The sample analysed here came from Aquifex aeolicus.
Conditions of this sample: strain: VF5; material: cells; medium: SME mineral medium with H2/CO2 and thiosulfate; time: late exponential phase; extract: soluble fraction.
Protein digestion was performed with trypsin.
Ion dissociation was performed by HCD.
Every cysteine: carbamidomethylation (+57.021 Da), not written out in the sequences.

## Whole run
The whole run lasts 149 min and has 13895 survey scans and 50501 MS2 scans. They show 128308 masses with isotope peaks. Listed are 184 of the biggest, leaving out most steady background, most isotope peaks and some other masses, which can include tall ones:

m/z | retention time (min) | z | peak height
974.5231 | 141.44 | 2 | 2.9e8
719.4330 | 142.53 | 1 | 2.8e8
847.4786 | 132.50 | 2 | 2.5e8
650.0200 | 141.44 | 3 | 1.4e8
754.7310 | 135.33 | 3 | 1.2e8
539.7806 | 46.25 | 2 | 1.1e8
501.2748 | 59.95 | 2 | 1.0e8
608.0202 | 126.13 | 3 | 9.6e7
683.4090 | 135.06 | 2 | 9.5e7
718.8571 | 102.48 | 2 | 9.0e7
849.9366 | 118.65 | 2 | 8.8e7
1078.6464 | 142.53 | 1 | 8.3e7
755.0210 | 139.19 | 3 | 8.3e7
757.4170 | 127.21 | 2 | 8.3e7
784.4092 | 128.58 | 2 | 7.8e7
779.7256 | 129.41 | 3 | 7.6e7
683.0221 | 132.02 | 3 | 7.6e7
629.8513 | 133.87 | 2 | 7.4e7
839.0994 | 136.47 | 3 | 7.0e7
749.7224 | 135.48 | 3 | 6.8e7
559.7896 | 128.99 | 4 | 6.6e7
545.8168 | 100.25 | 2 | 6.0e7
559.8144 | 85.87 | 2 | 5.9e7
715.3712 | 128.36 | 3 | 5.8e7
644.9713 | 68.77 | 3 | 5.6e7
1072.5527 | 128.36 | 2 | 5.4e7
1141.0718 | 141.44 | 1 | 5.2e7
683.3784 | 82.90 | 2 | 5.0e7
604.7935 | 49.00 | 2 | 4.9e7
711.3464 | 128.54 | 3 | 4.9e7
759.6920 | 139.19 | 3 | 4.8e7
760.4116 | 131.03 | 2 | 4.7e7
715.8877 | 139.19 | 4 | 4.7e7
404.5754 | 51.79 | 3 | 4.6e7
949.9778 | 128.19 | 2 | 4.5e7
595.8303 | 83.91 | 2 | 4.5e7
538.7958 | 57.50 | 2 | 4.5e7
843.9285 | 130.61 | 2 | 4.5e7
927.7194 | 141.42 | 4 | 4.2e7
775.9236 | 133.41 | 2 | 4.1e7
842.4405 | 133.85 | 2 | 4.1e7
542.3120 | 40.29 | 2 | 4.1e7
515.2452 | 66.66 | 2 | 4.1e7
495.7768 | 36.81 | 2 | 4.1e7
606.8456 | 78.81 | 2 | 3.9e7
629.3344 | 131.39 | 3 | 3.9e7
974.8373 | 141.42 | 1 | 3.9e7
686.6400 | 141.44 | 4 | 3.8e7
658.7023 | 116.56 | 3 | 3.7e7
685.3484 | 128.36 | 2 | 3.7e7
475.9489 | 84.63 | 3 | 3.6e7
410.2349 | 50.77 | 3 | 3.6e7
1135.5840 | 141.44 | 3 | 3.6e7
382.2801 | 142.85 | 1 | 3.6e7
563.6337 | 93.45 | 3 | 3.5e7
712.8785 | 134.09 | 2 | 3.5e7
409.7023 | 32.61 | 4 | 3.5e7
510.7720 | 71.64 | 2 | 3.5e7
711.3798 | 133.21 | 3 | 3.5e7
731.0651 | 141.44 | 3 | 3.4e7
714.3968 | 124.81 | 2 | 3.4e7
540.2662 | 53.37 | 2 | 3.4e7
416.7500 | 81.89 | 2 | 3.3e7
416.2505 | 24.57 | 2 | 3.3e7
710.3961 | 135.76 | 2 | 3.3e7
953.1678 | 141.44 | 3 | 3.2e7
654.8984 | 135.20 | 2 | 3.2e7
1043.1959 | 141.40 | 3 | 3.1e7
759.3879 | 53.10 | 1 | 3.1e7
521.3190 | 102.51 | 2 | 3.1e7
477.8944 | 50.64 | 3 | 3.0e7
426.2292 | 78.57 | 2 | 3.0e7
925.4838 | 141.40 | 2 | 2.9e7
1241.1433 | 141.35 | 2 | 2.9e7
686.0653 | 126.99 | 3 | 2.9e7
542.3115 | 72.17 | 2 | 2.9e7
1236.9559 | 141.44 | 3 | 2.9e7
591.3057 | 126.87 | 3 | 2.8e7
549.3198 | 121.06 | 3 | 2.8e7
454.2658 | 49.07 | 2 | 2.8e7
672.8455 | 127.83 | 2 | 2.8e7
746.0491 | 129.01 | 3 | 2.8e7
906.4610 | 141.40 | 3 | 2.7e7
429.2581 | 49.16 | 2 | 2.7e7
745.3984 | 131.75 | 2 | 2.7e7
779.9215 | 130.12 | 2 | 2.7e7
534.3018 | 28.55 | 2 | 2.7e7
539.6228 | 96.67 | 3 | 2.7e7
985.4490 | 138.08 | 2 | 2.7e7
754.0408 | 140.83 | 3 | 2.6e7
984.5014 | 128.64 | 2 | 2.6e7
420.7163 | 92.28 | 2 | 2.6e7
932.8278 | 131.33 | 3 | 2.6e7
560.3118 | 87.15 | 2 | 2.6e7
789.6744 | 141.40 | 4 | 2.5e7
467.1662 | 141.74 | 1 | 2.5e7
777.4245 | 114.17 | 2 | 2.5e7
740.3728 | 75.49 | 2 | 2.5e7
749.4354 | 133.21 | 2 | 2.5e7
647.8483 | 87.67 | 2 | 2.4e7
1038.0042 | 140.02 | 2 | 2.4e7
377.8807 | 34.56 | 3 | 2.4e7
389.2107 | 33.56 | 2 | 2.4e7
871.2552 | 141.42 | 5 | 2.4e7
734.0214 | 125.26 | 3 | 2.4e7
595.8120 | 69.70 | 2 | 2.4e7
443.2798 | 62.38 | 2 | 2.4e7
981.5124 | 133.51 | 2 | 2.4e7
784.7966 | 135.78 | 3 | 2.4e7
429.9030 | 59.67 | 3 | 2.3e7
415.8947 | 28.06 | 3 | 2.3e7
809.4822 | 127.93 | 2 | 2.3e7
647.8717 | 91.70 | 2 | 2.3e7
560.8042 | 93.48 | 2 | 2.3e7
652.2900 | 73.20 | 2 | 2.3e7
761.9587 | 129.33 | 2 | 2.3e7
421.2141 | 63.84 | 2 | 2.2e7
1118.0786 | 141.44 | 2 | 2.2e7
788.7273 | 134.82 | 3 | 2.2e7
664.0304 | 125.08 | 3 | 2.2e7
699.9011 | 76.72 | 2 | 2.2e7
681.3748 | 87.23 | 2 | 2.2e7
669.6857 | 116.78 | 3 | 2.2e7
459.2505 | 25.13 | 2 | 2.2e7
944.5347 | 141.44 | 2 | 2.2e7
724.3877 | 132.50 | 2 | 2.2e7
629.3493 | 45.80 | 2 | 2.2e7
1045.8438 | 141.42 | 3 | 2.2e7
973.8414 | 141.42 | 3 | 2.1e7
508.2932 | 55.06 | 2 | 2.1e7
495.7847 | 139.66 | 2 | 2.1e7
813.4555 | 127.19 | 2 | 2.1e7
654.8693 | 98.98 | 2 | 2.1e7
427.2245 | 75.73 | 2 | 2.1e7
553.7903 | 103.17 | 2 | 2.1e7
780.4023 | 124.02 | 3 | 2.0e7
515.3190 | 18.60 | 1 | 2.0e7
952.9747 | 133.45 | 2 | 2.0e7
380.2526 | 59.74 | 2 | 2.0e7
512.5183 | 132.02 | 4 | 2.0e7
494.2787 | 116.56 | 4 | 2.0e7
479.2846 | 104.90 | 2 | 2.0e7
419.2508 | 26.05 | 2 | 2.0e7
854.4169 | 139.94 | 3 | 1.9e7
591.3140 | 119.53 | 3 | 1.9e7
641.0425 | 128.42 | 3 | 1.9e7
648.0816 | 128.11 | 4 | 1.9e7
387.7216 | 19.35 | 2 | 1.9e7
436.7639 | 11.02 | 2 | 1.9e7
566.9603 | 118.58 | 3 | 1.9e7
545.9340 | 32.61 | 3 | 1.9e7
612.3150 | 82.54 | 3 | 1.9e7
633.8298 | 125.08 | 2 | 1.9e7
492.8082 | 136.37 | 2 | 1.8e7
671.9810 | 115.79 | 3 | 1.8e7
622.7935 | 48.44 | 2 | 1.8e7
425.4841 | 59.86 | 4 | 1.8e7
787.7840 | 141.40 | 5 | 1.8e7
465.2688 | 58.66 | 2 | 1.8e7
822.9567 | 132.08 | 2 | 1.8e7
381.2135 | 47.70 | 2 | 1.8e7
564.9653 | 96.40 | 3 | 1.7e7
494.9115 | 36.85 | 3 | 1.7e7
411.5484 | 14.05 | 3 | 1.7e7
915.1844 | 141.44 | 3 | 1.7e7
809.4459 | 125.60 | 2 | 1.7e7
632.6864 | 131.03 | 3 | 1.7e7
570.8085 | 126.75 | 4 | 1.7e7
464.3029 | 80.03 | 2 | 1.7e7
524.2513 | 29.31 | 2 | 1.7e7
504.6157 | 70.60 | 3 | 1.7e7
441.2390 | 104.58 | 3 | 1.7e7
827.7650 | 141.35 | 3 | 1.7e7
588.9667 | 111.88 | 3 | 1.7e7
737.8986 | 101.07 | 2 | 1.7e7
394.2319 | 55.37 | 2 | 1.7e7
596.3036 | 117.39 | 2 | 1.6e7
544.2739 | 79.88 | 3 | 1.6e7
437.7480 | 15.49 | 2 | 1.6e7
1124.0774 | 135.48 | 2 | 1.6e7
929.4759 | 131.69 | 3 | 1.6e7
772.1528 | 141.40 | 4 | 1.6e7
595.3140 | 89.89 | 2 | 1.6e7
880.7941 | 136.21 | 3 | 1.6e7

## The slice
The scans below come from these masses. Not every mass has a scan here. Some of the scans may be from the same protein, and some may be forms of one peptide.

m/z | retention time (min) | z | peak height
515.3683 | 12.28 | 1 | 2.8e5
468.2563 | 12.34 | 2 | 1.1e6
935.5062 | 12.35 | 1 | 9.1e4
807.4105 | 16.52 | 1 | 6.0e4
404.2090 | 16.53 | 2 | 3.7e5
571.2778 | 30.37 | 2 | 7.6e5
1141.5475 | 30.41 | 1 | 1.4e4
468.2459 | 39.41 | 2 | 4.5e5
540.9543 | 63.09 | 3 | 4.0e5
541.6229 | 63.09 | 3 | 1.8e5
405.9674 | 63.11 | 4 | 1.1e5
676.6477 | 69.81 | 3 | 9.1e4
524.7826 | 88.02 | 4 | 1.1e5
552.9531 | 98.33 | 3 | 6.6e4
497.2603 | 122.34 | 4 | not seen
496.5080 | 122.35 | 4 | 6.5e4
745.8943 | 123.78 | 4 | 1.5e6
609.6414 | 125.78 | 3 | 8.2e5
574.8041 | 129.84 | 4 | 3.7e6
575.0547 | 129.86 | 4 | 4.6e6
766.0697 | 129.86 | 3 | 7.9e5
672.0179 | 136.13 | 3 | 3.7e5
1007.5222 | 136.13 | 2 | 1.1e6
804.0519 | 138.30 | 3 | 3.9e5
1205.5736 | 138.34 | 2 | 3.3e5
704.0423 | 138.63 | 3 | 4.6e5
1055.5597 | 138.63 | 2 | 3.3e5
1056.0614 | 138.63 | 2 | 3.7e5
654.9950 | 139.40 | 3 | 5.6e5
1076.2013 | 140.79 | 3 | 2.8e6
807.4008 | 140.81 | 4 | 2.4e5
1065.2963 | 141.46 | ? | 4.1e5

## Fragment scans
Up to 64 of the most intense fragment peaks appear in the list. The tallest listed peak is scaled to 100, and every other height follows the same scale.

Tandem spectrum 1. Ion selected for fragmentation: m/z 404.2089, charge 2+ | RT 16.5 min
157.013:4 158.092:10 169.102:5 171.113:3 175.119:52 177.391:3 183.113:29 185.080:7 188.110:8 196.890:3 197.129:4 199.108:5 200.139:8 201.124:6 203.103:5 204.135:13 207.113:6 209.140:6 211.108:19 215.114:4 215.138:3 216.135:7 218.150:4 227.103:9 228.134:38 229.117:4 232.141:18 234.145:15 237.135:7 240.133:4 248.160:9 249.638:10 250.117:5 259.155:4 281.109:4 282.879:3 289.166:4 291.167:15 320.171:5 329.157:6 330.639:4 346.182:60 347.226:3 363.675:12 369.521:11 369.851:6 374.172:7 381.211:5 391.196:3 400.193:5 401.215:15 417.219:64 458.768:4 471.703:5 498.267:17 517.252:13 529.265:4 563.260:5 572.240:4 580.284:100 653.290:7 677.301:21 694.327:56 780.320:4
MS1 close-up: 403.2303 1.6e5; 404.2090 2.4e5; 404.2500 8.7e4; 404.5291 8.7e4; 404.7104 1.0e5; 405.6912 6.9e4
ID: LNYAGNR - 0.99
Identified fragments: 580.284 is y5, 417.219 is y4, 346.182 is y3, 694.327 is y6, 175.119 is y1, 228.134 is b2, 677.301 is y6-NH3, 211.108 is b2-NH3, 158.092 is y1-NH3, 200.139 is a2, 374.172 is b3-NH3, 329.157 is y3-NH3, 400.193 is y4-NH3, 563.260 is y5-NH3, 289.166 is y2, 391.196 is b3

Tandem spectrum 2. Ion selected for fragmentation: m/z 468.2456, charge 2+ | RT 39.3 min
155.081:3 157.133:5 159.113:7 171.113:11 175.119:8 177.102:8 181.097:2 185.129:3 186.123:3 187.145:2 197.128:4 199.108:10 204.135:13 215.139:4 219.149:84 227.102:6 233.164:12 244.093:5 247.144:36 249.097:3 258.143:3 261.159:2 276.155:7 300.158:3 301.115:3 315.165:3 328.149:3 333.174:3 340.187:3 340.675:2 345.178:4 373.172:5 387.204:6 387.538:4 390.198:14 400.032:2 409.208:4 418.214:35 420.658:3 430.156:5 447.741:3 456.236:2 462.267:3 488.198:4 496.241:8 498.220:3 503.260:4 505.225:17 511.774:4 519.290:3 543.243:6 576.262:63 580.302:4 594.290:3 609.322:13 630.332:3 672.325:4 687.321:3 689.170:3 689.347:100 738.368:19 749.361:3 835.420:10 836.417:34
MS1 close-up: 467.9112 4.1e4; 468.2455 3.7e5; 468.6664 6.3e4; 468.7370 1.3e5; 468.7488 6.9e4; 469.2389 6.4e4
ID: VFIADNEK - 0.99
Identified fragments: 689.347 is y6, 219.149 is a2, 576.262 is y5, 247.144 is b2, 836.417 is y7, 505.225 is y4, 390.198 is y3, 233.164 is int FI-CO, 276.155 is y2, 373.172 is y3-NH3, 430.156 is int ADNE, 157.133 is int IA-CO, 244.093 is int NE, 672.325 is y6-NH3, 345.178 is y6^2, 488.198 is y4-NH3, 301.115 is int ADN, 258.143 is y2-H2O, 300.158 is int IAD, 185.129 is int IA, 261.159 is int FI
Probable second peptide in the scan: TPELYEGK [z=2] - 199.108 is b2, 204.135 is y2, 328.149 is b3, 496.241 is y4, 609.322 is y5, 738.368 is y6, 835.420 is y7

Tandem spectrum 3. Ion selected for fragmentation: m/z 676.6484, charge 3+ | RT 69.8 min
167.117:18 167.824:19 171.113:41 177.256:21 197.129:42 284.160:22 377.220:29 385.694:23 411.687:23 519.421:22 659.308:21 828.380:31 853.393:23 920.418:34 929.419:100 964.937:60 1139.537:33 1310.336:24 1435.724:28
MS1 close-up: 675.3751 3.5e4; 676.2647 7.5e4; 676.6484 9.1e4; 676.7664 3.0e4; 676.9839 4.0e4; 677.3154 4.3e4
ID: VASDGSVYTSRWEEQEGK - 0.60
Identified fragments: 929.419 is y16^2, 964.937 is y17^2, 171.113 is b2, 920.418 is y16-H2O^2, 828.380 is y14^2

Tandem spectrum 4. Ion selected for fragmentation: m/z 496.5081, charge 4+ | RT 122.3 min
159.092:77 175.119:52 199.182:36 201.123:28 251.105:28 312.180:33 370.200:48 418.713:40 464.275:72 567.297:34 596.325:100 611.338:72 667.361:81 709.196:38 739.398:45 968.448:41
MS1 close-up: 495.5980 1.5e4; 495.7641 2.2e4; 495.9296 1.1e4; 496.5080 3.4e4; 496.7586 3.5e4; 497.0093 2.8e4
ID: RHGIFQLYDWAGNLHR - 0.90
Identified fragments: 596.325 is y5, 667.361 is y6, 159.092 is imm(W), 611.338 is b5, 464.275 is b4, 175.119 is y1, 370.200 is b6^2, 739.398 is b6, 418.713 is y7-NH3^2, 312.180 is y2

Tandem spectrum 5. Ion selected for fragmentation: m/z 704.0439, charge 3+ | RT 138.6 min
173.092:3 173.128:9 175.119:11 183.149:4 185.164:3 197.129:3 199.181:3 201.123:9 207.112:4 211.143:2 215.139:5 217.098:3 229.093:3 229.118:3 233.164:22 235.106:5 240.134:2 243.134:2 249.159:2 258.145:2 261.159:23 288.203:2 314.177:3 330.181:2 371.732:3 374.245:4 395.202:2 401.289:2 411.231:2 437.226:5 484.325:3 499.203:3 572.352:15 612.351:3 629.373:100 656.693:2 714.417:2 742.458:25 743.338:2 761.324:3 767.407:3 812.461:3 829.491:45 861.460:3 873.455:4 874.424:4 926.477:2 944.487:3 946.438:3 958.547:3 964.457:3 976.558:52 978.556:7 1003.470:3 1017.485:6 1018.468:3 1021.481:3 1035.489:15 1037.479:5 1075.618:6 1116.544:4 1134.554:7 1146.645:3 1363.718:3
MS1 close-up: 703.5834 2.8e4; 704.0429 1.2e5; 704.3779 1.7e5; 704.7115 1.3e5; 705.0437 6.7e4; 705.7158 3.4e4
ID: LFLSGTQGCAVFSIGGNLLR - 0.99
Identified fragments: 629.373 is y6, 976.558 is y9, 829.491 is y8, 742.458 is y7, 261.159 is b2, 233.164 is a2, 1035.489 is b10, 572.352 is y5, 175.119 is y1, 201.123 is int LS, 173.128 is int LS-CO, 1134.554 is b11, 1017.485 is b10-H2O, 1075.618 is y10, 235.106 is int FS, 207.112 is int FS-CO, 374.245 is b3, 1116.544 is b11-H2O, 612.351 is y6-NH3, 1018.468 is b10-NH3, 812.461 is y8-NH3, 946.438 is b9-H2O, 217.098 is int FS-H2O, 1363.718 is y13, 958.547 is y9-H2O, 371.732 is y7^2, 964.457 is b9, 229.093 is int GGN, 240.134 is int LSG-H2O, 288.203 is y2, 401.289 is y3, 258.145 is int LSG

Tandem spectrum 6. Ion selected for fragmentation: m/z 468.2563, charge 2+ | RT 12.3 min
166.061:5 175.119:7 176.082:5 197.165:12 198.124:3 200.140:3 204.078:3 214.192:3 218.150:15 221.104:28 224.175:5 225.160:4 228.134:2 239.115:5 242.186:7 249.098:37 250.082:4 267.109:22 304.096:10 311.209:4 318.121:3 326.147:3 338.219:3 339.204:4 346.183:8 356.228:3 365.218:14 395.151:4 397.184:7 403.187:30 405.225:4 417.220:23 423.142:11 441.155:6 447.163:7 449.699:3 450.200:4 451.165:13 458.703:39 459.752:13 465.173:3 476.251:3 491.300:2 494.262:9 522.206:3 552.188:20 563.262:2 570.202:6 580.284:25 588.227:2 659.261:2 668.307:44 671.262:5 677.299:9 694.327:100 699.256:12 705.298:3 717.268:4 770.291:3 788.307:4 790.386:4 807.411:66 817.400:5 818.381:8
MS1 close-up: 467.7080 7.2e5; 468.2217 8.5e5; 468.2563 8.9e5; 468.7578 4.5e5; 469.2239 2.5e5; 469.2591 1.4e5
Compared with scan 1, the neutral mass is about 128.09 Da heavier. The peaks in common include that scan's y1, y3, y4, y5 and y6. Moved by the same mass: scan 1's b2 to 356.228 (b3 here).
ID: KLNYAGNR - 0.99
Identified fragments: 694.327 is y6, 807.411 is y7, 580.284 is y5, 417.220 is y4, 677.299 is y6-NH3, 346.183 is y3, 175.119 is y1, 242.186 is b2, 224.175 is b2-H2O, 339.204 is b3-NH3, 790.386 is y7-NH3, 225.160 is b2-NH3, 356.228 is b3, 214.192 is a2, 338.219 is b3-H2O, 563.262 is y5-NH3

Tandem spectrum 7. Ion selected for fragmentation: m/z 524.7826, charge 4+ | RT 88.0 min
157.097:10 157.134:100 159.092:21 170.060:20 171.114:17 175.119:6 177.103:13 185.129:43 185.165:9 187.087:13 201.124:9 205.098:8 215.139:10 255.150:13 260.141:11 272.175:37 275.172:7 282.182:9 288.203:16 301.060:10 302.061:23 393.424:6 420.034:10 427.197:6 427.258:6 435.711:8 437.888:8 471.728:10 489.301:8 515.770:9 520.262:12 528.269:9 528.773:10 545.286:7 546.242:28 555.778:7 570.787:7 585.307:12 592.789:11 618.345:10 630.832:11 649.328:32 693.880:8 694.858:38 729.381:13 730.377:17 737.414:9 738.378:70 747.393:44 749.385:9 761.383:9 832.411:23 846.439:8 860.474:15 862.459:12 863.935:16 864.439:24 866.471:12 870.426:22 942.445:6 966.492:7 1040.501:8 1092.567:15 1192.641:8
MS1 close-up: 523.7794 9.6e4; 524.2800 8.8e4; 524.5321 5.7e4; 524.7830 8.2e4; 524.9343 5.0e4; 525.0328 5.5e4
ID: AIALYEDKVFIADNEKQK at M+1 - 0.85
Identified fragments: 157.134 is a2, 185.129 is b2, 864.439 is y14^2 13C, 832.411 is y7, 863.935 is y14^2, 1092.567 is y9, 761.383 is y6, 966.492 is b17-NH3^2, 275.172 is y2

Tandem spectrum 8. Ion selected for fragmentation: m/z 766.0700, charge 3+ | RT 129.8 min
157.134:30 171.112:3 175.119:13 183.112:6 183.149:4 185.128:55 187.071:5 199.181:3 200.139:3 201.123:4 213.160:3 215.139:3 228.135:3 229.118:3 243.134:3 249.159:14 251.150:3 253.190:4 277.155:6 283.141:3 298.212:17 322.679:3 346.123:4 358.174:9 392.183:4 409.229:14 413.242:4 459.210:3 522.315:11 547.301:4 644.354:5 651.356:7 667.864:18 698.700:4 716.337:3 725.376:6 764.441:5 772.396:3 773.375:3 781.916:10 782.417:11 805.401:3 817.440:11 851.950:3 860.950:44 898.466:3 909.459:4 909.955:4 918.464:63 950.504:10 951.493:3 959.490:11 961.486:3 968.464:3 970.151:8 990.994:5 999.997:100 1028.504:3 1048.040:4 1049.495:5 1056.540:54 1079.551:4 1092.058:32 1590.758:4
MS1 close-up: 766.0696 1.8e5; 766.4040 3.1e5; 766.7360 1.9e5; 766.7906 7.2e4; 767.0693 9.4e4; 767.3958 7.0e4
ID: IAIYDSALDRVEGELELPHR - 0.99
Identified fragments: 999.997 is y17^2, 918.464 is y16^2, 185.128 is b2, 1056.540 is y18^2, 860.950 is y15^2, 1092.058 is y19^2, 157.134 is a2, 667.864 is y11^2, 298.212 is b3, 409.229 is y3, 249.159 is int IY-CO, 175.119 is y1, 522.315 is y4, 782.417 is y13^2 13C, 817.440 is y14^2, 950.504 is y8, 781.916 is y13^2, 651.356 is y5, 725.376 is y12^2, 277.155 is int IY, 764.441 is y6, 990.994 is y17-H2O^2, 187.071 is int EG, 909.955 is y16-NH3^2, 392.183 is int IYD, 1079.551 is y9, 201.123 is int LD-CO, 909.459 is y16-H2O^2, 229.118 is int LD, 215.139 is int EL-CO, 243.134 is int EL, 851.950 is y15-H2O^2

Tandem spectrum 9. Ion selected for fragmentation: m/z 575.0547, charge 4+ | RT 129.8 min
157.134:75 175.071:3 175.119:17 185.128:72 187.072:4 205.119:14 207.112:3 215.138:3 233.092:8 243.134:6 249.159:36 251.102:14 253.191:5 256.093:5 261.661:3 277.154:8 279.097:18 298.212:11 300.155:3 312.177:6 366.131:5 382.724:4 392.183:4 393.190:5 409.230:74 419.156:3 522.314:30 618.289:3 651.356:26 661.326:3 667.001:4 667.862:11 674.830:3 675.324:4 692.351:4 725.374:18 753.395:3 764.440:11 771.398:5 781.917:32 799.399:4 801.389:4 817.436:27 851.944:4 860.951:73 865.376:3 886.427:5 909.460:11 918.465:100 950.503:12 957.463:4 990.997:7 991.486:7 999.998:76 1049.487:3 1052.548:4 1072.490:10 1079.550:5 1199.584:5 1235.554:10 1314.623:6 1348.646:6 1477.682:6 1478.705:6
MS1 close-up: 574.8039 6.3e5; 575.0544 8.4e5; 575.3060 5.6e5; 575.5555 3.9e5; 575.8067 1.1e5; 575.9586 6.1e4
ID: IAIYDSALDRVEGELELPHR at M+1 - 0.99
Identified fragments: 918.465 is y16^2, 999.998 is y17^2, 157.134 is a2, 409.230 is y3, 860.951 is y15^2, 185.128 is b2, 249.159 is int IY-CO, 781.917 is y13^2, 522.314 is y4, 817.436 is y14^2, 651.356 is y5, 725.374 is y12^2, 279.097 is int YD, 175.119 is y1, 205.119 is y3^2, 251.102 is int YD-CO, 950.503 is y8, 667.862 is y11^2, 764.440 is y6, 298.212 is b3, 909.460 is y16-H2O^2, 277.154 is int IY, 991.486 is y17-NH3^2, 990.997 is y17-H2O^2, 312.177 is y2, 243.134 is int EL, 366.131 is int YDS, 1079.550 is y9, 392.183 is int IYD, 667.001 is y17^3, 382.724 is y6^2, 187.072 is int EG, 851.944 is y15-H2O^2, 300.155 is int ALD, 261.661 is y4^2, 215.138 is int EL-CO

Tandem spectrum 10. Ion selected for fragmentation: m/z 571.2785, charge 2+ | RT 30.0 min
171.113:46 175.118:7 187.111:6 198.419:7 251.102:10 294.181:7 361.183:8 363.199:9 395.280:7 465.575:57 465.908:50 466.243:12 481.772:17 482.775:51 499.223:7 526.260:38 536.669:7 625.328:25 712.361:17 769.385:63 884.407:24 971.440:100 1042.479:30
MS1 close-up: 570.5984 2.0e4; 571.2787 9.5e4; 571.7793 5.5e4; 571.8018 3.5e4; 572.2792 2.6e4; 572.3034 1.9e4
ID: VASDGSVYTSR - 0.99
Identified fragments: 971.440 is y9, 769.385 is y7, 171.113 is b2, 526.260 is y4, 1042.479 is y10, 625.328 is y5, 884.407 is y8, 712.361 is y6, 363.199 is y3, 175.118 is y1

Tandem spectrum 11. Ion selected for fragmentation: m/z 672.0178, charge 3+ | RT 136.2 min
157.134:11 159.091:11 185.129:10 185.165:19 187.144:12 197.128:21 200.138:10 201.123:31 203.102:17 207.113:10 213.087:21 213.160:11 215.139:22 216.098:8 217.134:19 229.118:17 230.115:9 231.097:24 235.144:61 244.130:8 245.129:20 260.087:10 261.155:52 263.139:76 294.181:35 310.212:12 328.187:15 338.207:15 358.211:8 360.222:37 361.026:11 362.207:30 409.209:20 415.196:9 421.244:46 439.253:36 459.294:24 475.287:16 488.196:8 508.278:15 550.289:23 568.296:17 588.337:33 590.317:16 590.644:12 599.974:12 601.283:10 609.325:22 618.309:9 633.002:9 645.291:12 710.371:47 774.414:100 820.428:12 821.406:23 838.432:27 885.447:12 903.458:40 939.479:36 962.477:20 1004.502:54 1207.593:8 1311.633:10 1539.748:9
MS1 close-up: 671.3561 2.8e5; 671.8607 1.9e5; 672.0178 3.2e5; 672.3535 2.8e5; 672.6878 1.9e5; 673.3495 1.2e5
ID: VYVIDLSGDLTQTTVDFK - 0.99
Identified fragments: 263.139 is b2, 235.144 is a2, 710.371 is y6, 939.479 is y8, 294.181 is y2, 362.207 is b3, 838.432 is y7, 821.406 is y7-NH3, 609.325 is y5, 409.209 is y3, 245.129 is b2-H2O, 962.477 is b9, 475.287 is b4, 590.317 is b5, 508.278 is y4, 328.187 is int VID, 820.428 is y7-H2O, 1311.633 is y12, 260.087 is int SGD, 1539.748 is y14, 1207.593 is y11-NH3

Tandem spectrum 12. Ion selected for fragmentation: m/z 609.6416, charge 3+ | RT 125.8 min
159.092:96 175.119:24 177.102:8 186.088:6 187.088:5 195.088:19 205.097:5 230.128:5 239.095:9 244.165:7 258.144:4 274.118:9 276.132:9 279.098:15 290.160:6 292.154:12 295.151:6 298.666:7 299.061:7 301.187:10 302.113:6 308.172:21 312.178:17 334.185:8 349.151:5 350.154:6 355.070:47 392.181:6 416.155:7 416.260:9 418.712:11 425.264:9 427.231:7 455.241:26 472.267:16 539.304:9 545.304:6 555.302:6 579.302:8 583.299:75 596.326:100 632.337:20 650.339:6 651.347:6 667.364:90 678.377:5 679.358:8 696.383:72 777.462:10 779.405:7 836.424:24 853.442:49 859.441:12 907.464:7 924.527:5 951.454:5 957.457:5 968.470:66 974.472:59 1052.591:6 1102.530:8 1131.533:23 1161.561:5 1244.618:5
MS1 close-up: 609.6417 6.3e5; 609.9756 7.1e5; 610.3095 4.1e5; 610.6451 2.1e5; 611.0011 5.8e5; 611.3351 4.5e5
Against scan 4, this peptide measures about 156.10 Da lighter. Recurring here: scan 4's y1, y2, y5 and y6. Shifted by that mass, divided by the ion's charge: that scan's b4 to 308.172 (b3 here), b5 to 455.241 (b4 here), b6 to 583.299 (b5 here), b6^2 to 292.154 (b5^2 here).
ID: HGIFQLYDWAGNLHR - 0.99
Identified fragments: 596.326 is y5, 159.092 is imm(W), 667.364 is y6, 583.299 is b5, 696.383 is b6, 968.470 is y8, 974.472 is b8, 853.442 is y7, 455.241 is b4, 836.424 is y7-NH3, 175.119 is y1, 1131.533 is y9, 308.172 is b3, 195.088 is b2, 312.178 is y2, 279.098 is int YD, 292.154 is b5^2, 859.441 is b7, 418.712 is y7-NH3^2, 539.304 is y4, 274.118 is int DW-CO, 425.264 is y3, 579.302 is y5-NH3, 334.185 is y6^2, 679.358 is b6-NH3, 298.666 is y5^2, 290.160 is b3-H2O, 392.181 is int LYD, 302.113 is int DW, 555.302 is a5, 295.151 is y2-NH3, 650.339 is y6-NH3, 678.377 is b6-H2O, 1244.618 is y10

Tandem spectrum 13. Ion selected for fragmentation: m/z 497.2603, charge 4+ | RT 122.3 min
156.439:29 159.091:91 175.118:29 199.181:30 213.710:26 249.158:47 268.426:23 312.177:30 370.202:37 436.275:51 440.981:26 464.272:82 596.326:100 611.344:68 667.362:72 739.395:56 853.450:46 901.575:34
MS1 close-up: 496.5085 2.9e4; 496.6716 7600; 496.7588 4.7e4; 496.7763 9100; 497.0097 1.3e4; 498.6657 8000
ID: RHGIFQLYDWAGNLHR at M+3 - 0.99
Identified fragments: 596.326 is y5, 159.091 is imm(W), 464.272 is b4, 667.362 is y6, 611.344 is b5, 739.395 is b6, 436.275 is a4, 853.450 is y7, 370.202 is b6^2, 312.177 is y2, 175.118 is y1

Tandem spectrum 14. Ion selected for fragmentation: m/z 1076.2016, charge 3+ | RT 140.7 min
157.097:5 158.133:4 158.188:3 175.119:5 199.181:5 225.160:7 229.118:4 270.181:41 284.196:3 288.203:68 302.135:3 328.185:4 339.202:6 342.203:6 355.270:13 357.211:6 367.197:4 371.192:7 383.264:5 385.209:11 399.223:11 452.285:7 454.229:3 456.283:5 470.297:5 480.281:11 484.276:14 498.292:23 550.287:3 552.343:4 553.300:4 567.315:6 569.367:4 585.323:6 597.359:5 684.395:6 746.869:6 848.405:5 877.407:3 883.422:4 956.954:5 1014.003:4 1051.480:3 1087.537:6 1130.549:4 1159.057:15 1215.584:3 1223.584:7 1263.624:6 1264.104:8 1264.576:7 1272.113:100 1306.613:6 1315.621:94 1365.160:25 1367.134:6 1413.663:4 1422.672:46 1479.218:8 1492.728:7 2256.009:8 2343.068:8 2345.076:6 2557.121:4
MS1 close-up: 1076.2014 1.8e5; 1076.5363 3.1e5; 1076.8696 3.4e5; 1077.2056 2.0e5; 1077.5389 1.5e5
ID: VGLIDVSPEGSFLFSADEEENRLGVYDLR - 0.99
Identified fragments: 1272.113 is y22^2, 1315.621 is y23^2, 288.203 is y2, 1422.672 is y25^2, 270.181 is b3, 1365.160 is y24^2, 498.292 is b5, 1159.057 is y20^2, 355.270 is a4, 480.281 is b5-H2O, 399.223 is int GLID, 1479.218 is y26^2, 1223.584 is y21^2, 1492.728 is y12, 746.869 is y12^2, 342.203 is int LID, 1306.613 is y23-H2O^2, 684.395 is b7, 470.297 is a5, 956.954 is y16^2, 383.264 is b4, 175.119 is y1, 597.359 is b6, 157.097 is b2, 883.422 is y15^2, 569.367 is a6, 553.300 is y9^2, 1413.663 is y25-H2O^2, 1130.549 is y19^2, 328.185 is int IDV, 229.118 is int ID, 302.135 is int DVS, 284.196 is int GLI

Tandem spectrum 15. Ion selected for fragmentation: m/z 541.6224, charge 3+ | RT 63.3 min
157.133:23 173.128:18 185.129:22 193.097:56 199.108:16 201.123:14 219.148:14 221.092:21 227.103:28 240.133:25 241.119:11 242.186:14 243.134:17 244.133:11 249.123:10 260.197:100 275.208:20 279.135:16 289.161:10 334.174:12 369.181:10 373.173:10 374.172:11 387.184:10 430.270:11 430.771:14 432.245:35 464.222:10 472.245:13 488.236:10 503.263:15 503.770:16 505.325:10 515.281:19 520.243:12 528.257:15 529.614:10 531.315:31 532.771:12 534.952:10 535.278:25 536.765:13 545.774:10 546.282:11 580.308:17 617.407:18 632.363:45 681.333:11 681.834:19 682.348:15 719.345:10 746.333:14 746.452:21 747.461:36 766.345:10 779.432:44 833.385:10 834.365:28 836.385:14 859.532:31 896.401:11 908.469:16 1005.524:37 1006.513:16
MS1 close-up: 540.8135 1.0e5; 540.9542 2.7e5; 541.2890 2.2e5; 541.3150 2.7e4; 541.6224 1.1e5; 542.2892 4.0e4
ID: KEEKTPEFTVGDLK at M+2 - 0.99
Identified fragments: 260.197 is y2, 632.363 is y6, 779.432 is y7, 1005.524 is y9, 432.245 is y4, 531.315 is y5, 535.278 is precursor-NH3^3, 240.133 is b2-H2O, 681.834 is b12^2 13C, 515.281 is b4, 908.469 is y8, 682.348 is y12^2, 503.263 is y9^2, 242.186 is y2-H2O, 536.765 is b9-H2O^2, 241.119 is b2-NH3, 681.333 is b12^2, 374.172 is int PEF, 369.181 is b3-H2O, 534.952 is precursor-H2O^3, 373.173 is int TVGD, 545.774 is b9^2, 387.184 is b3, 488.236 is int EEKT

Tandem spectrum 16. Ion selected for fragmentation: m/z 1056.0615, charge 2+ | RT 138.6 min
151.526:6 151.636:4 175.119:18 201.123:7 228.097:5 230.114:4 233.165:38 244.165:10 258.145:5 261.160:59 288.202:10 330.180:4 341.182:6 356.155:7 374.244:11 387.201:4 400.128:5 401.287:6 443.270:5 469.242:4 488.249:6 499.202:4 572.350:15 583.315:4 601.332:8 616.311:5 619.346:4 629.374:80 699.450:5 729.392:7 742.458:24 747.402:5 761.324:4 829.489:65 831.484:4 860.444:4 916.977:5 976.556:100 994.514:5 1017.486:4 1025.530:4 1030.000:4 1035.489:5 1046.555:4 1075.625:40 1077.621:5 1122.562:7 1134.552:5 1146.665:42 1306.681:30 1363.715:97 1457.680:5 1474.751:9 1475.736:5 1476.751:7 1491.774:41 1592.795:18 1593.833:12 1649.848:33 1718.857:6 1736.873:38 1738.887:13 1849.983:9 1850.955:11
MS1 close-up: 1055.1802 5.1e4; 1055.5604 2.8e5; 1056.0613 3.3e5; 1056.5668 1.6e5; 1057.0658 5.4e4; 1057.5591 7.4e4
ID: LFLSGTQGCAVFSIGGNLLR at M+1 - 0.99
Identified fragments: 976.556 is y9, 1363.715 is y13, 629.374 is y6, 829.489 is y8, 261.160 is b2, 1146.665 is y11, 1491.774 is y14, 1075.625 is y10, 233.165 is a2, 1736.873 is y17, 1649.848 is y16, 1306.681 is y12, 742.458 is y7, 175.119 is y1, 572.350 is y5, 374.244 is b3, 288.202 is y2, 1474.751 is y14-NH3, 601.332 is b6-H2O, 729.392 is b7-H2O, 201.123 is int LS, 401.287 is y3, 1718.857 is y17-H2O, 747.402 is b7, 1035.489 is b10, 916.977 is y18-NH3^2, 1134.552 is b11, 258.145 is int LSG, 443.270 is b4-H2O, 230.114 is int TQ, 619.346 is b6, 1017.486 is b10-H2O, 1046.555 is precursor-H2O^2

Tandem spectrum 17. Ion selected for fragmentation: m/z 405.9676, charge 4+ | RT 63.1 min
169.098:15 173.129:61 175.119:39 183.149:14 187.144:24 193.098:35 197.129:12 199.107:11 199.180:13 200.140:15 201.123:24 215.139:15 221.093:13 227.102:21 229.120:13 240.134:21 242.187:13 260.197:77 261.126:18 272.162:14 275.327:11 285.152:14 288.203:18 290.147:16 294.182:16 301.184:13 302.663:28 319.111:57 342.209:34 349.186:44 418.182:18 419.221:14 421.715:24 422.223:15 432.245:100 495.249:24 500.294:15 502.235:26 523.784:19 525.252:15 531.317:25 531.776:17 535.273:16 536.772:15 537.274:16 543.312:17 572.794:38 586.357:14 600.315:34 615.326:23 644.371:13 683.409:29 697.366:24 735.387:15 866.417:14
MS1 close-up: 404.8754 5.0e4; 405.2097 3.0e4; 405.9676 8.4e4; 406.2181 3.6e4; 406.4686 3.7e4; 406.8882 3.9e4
ID: KEEKTPEFTVGDLK - 0.90
Identified fragments: 432.245 is y4, 260.197 is y2, 531.317 is y5, 495.249 is b8^2, 421.715 is b7^2, 615.326 is y6-NH3, 240.134 is b2-H2O, 537.274 is b9-H2O^2 13C, 536.772 is b9-H2O^2, 242.187 is y2-H2O

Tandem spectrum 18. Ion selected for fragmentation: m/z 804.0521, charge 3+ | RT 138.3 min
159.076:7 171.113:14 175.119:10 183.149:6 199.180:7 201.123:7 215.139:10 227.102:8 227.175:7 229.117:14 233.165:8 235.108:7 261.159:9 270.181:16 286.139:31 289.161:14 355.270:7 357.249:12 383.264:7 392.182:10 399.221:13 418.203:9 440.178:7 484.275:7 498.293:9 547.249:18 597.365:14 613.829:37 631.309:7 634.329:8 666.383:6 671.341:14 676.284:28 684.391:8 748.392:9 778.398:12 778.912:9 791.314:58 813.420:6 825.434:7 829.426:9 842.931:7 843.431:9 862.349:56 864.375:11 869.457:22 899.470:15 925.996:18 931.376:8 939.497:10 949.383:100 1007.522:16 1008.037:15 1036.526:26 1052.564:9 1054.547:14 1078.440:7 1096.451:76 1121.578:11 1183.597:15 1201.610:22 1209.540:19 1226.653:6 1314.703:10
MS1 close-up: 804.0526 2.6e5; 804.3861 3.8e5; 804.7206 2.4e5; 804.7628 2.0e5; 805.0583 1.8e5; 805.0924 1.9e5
Compared with scan 14, the neutral mass is about 816.45 Da lighter. Recurring here: that scan's b3, b4, b5, b6, b7 and y1. Moved by the same mass: that scan's y12 to 676.284 (y5 here).
ID: VGLIDVSPEGSFLFSADEEENR - 0.99
Identified fragments: 949.383 is y8, 1096.451 is y9, 791.314 is y6, 862.349 is y7, 676.284 is y5, 1036.526 is b11-H2O, 1201.610 is b12, 1209.540 is y10, 547.249 is y4, 270.181 is b3, 1183.597 is b12-H2O, 597.365 is b6, 289.161 is y2, 229.117 is int ID, 171.113 is int GL, 1054.547 is b11, 399.221 is int GLID, 1314.703 is b13, 175.119 is y1, 498.293 is b5, 418.203 is y3, 261.159 is int FL, 684.391 is b7, 931.376 is y8-H2O, 227.102 is int PE, 233.165 is int FL-CO, 355.270 is a4, 631.309 is int PEGSFL, 199.180 is int LI-CO, 201.123 is int ID-CO, 235.108 is int SF, 383.264 is b4, 227.175 is int LI, 159.076 is int SA, 1078.440 is y9-H2O, 666.383 is b7-H2O

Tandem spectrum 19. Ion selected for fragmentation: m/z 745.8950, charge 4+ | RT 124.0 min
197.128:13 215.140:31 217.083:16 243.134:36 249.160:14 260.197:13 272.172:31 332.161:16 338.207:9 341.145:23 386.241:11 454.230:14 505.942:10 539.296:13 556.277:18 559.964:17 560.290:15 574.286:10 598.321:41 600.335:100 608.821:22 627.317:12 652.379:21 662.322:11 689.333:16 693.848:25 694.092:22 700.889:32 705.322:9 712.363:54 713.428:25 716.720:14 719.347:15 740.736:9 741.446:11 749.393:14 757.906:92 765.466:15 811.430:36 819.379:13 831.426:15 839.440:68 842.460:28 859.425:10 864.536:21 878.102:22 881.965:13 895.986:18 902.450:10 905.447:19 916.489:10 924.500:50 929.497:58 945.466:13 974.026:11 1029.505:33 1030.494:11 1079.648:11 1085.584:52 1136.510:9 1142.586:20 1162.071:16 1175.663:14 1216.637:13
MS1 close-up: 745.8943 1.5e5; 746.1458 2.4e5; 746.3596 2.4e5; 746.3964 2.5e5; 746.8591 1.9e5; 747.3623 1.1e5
ID: AHREVLLVGGMNPQNYLGVSELPQDIK at M+3 - 0.60; or AHREVLLVGGMN(+0.98)PQNYLGVSELPQDIK at M+2 - 0.10; or AHREVLLVGGMNPQN(+0.98)YLGVSELPQDIK at M+2 - 0.10
Identified fragments (best match): 600.335 is y5, 929.497 is y8, 1085.584 is y10, 842.460 is y7, 713.428 is y6, 260.197 is y2, 1030.494 is y19^2

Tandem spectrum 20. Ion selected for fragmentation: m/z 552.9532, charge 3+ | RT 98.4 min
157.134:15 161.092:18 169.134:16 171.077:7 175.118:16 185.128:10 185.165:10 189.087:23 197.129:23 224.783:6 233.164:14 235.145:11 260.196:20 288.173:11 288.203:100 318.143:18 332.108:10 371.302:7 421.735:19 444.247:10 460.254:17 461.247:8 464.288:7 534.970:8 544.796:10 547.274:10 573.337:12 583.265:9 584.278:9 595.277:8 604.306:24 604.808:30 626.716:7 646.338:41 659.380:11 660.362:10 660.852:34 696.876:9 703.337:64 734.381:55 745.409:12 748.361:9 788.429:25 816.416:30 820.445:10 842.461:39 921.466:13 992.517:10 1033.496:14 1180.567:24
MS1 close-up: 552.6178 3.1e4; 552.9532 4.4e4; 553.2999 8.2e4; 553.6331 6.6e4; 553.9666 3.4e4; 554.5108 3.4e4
ID: STFIYRDAEIGDLR at M+1 - 0.99
Identified fragments: 288.203 is y2, 734.381 is y12^2, 660.852 is y11^2, 604.808 is y10^2 13C, 604.306 is y10^2, 189.087 is b2, 318.143 is b3-H2O, 161.092 is a2, 460.254 is y4, 175.118 is y1, 573.337 is y5, 171.077 is b2-H2O

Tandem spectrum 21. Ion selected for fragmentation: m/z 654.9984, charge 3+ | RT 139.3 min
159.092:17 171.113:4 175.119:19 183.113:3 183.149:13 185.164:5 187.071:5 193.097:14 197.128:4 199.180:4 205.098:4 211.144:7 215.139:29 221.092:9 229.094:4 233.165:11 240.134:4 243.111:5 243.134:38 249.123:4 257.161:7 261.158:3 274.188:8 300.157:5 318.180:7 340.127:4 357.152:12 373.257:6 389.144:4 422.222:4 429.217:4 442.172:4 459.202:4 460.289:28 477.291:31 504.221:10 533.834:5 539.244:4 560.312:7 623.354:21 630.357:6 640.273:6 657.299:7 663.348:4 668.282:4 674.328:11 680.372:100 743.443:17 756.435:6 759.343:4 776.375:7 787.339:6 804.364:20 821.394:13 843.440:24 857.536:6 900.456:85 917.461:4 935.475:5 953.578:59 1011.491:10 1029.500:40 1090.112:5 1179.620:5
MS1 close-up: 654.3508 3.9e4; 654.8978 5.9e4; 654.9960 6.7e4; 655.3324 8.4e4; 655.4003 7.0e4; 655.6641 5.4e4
ID: NNQFLGFLEGYGYSVVR - 0.99
Identified fragments: 680.372 is y6, 900.456 is y8, 1029.500 is y9, 243.134 is int LE, 215.139 is int LE-CO, 460.289 is y4, 843.440 is y7, 623.354 is y5, 804.364 is b7-NH3, 175.119 is y1, 193.097 is int GY-CO, 821.394 is b7, 357.152 is b3, 233.165 is int FL-CO, 674.328 is b6, 504.221 is b4, 1011.491 is y9-H2O, 221.092 is int GY, 274.188 is y2, 257.161 is y2-NH3, 318.180 is int FLG, 657.299 is b6-NH3, 373.257 is y3, 187.071 is int EG, 300.157 is int LEG, 243.111 is int NQ, 205.098 is int GF, 229.094 is b2, 340.127 is b3-NH3, 422.222 is y7^2, 171.113 is int LG, 917.461 is b8-NH3, 663.348 is y6-NH3, 261.158 is int FL

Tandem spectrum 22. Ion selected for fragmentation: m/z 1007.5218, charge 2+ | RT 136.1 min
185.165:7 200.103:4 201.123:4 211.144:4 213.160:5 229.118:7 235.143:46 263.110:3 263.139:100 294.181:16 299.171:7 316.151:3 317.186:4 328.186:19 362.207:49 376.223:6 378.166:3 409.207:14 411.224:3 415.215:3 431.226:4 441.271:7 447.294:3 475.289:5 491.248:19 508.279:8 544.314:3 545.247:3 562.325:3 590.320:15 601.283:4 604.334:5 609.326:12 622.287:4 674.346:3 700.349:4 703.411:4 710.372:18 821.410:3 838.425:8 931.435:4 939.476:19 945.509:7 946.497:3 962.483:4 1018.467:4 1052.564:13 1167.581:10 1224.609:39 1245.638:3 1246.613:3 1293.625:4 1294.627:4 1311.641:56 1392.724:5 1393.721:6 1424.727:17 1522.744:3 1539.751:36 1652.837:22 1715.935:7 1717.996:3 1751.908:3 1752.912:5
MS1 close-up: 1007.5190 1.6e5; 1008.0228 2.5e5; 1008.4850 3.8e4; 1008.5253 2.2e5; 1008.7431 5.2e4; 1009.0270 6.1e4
The same neutral mass as scan 11, at another charge and at about the same time. The peaks in common include scan 11's y3, y4, y5, y6, y7, y8, y12 and y14.
ID: VYVIDLSGDLTQTTVDFK - 0.99
Identified fragments: 263.139 is b2, 1311.641 is y12, 362.207 is b3, 235.143 is a2, 1224.609 is y11, 1539.751 is y14, 1652.837 is y15, 939.476 is y8, 328.186 is int VID, 491.248 is y4-NH3, 710.372 is y6, 1424.727 is y13, 294.181 is y2, 590.320 is b5, 409.207 is y3, 1052.564 is y9, 609.326 is y5, 1167.581 is y10, 508.279 is y4, 838.425 is y7, 229.118 is int ID, 441.271 is int VIDL, 185.165 is int VI-CO, 376.223 is int YVI, 1752.912 is y16 13C, 475.289 is b4, 213.160 is int VI, 1294.627 is y12-NH3, 1293.625 is y12-H2O, 962.483 is b9, 201.123 is int LS, 562.325 is a5, 821.410 is y7-NH3, 447.294 is a4, 1751.908 is y16, 316.151 is int DLS
Probable second peptide in the scan: QAVPLIFTQAPLIGTGMEK [z=2] - 200.103 is b2, 299.171 is b3, 622.287 is y6, 945.509 is y9, 1392.724 is y13, 1715.935 is y16

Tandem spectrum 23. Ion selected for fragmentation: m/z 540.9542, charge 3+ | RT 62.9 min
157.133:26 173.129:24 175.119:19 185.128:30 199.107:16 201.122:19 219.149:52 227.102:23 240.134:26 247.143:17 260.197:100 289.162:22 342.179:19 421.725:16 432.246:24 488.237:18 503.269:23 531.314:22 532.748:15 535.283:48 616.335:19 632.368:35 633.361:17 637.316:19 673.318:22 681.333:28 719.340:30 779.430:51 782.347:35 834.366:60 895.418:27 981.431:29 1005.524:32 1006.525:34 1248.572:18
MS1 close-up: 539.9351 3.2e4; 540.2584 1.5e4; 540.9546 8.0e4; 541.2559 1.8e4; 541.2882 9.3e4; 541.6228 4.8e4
Same neutral mass as scan 17, at another charge and at about the same time. Recurring here: scan 17's y2, y4 and y5.
ID: KEEKTPEFTVGDLK - 0.90
Identified fragments: 260.197 is y2, 779.430 is y7, 535.283 is precursor-NH3^3, 632.368 is y6, 1006.525 is y9 13C, 1005.524 is y9, 681.333 is b12^2, 240.134 is b2-H2O, 173.129 is int TV-CO, 432.246 is y4, 227.102 is int PE, 503.269 is y9^2, 531.314 is y5, 201.122 is int TV, 616.335 is b5, 488.237 is int EEKT, 199.107 is int TP

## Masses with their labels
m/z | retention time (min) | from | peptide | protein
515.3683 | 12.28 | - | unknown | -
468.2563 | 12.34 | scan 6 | KLNYAGNR | ATPase dynein-related AAA domain-containing protein (O67811)
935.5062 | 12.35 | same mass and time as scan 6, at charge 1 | KLNYAGNR | ATPase dynein-related AAA domain-containing protein (O67811)
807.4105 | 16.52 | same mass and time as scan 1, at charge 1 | LNYAGNR | ATPase dynein-related AAA domain-containing protein (O67811)
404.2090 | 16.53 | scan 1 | LNYAGNR | ATPase dynein-related AAA domain-containing protein (O67811)
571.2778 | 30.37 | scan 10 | VASDGSVYTSR | ATPase dynein-related AAA domain-containing protein (O67811)
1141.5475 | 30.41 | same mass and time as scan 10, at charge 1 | VASDGSVYTSR | ATPase dynein-related AAA domain-containing protein (O67811)
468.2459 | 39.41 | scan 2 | VFIADNEK | ATPase dynein-related AAA domain-containing protein (O67811)
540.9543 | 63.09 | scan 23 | KEEKTPEFTVGDLK | ATPase dynein-related AAA domain-containing protein (O67811)
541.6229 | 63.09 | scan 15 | KEEKTPEFTVGDLK at M+2 | ATPase dynein-related AAA domain-containing protein (O67811)
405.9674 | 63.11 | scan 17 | KEEKTPEFTVGDLK | ATPase dynein-related AAA domain-containing protein (O67811)
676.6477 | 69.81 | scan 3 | VASDGSVYTSRWEEQEGK (uncertain) | ATPase dynein-related AAA domain-containing protein (O67811), if the peptide is right
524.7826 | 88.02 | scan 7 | AIALYEDKVFIADNEKQK at M+1 | ATPase dynein-related AAA domain-containing protein (O67811)
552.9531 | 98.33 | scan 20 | STFIYRDAEIGDLR at M+1 | ATPase dynein-related AAA domain-containing protein (O67811)
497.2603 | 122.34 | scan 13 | RHGIFQLYDWAGNLHR at M+3 | ATPase dynein-related AAA domain-containing protein (O67811)
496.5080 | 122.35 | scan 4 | RHGIFQLYDWAGNLHR | ATPase dynein-related AAA domain-containing protein (O67811)
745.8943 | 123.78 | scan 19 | AHREVLLVGGMNPQNYLGVSELPQDIK at M+3 (uncertain) | a variant or close relative of ATPase dynein-related AAA domain-containing protein (O67811)
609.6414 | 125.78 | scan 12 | HGIFQLYDWAGNLHR | ATPase dynein-related AAA domain-containing protein (O67811)
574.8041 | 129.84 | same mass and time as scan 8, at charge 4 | IAIYDSALDRVEGELELPHR | ATPase dynein-related AAA domain-containing protein (O67811)
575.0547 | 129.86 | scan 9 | IAIYDSALDRVEGELELPHR at M+1 | ATPase dynein-related AAA domain-containing protein (O67811)
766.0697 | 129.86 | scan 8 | IAIYDSALDRVEGELELPHR | ATPase dynein-related AAA domain-containing protein (O67811)
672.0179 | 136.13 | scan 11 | VYVIDLSGDLTQTTVDFK | ATPase dynein-related AAA domain-containing protein (O67811)
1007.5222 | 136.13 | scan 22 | VYVIDLSGDLTQTTVDFK | ATPase dynein-related AAA domain-containing protein (O67811)
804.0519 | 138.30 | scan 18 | VGLIDVSPEGSFLFSADEEENR | ATPase dynein-related AAA domain-containing protein (O67811)
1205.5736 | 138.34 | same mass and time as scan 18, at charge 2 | VGLIDVSPEGSFLFSADEEENR | ATPase dynein-related AAA domain-containing protein (O67811)
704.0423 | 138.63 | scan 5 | LFLSGTQGCAVFSIGGNLLR | ATPase dynein-related AAA domain-containing protein (O67811)
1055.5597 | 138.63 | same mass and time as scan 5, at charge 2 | LFLSGTQGCAVFSIGGNLLR | ATPase dynein-related AAA domain-containing protein (O67811)
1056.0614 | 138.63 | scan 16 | LFLSGTQGCAVFSIGGNLLR at M+1 | ATPase dynein-related AAA domain-containing protein (O67811)
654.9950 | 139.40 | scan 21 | NNQFLGFLEGYGYSVVR | ATPase dynein-related AAA domain-containing protein (O67811)
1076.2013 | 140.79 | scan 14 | VGLIDVSPEGSFLFSADEEENRLGVYDLR | ATPase dynein-related AAA domain-containing protein (O67811)
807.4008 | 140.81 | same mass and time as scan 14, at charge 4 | VGLIDVSPEGSFLFSADEEENRLGVYDLR | ATPase dynein-related AAA domain-containing protein (O67811)
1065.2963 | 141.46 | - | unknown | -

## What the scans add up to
- Scans 1, 2, 4, 5, 6, 7, 8, 9, 10, 11, 12, 13, 14, 15, 16, 17, 18, 19, 20, 21, 22 and 23: 16 peptides of ATPase dynein-related AAA domain-containing protein (aq_2011, O67811) or of its close relatives. Scan 3 may belong here too.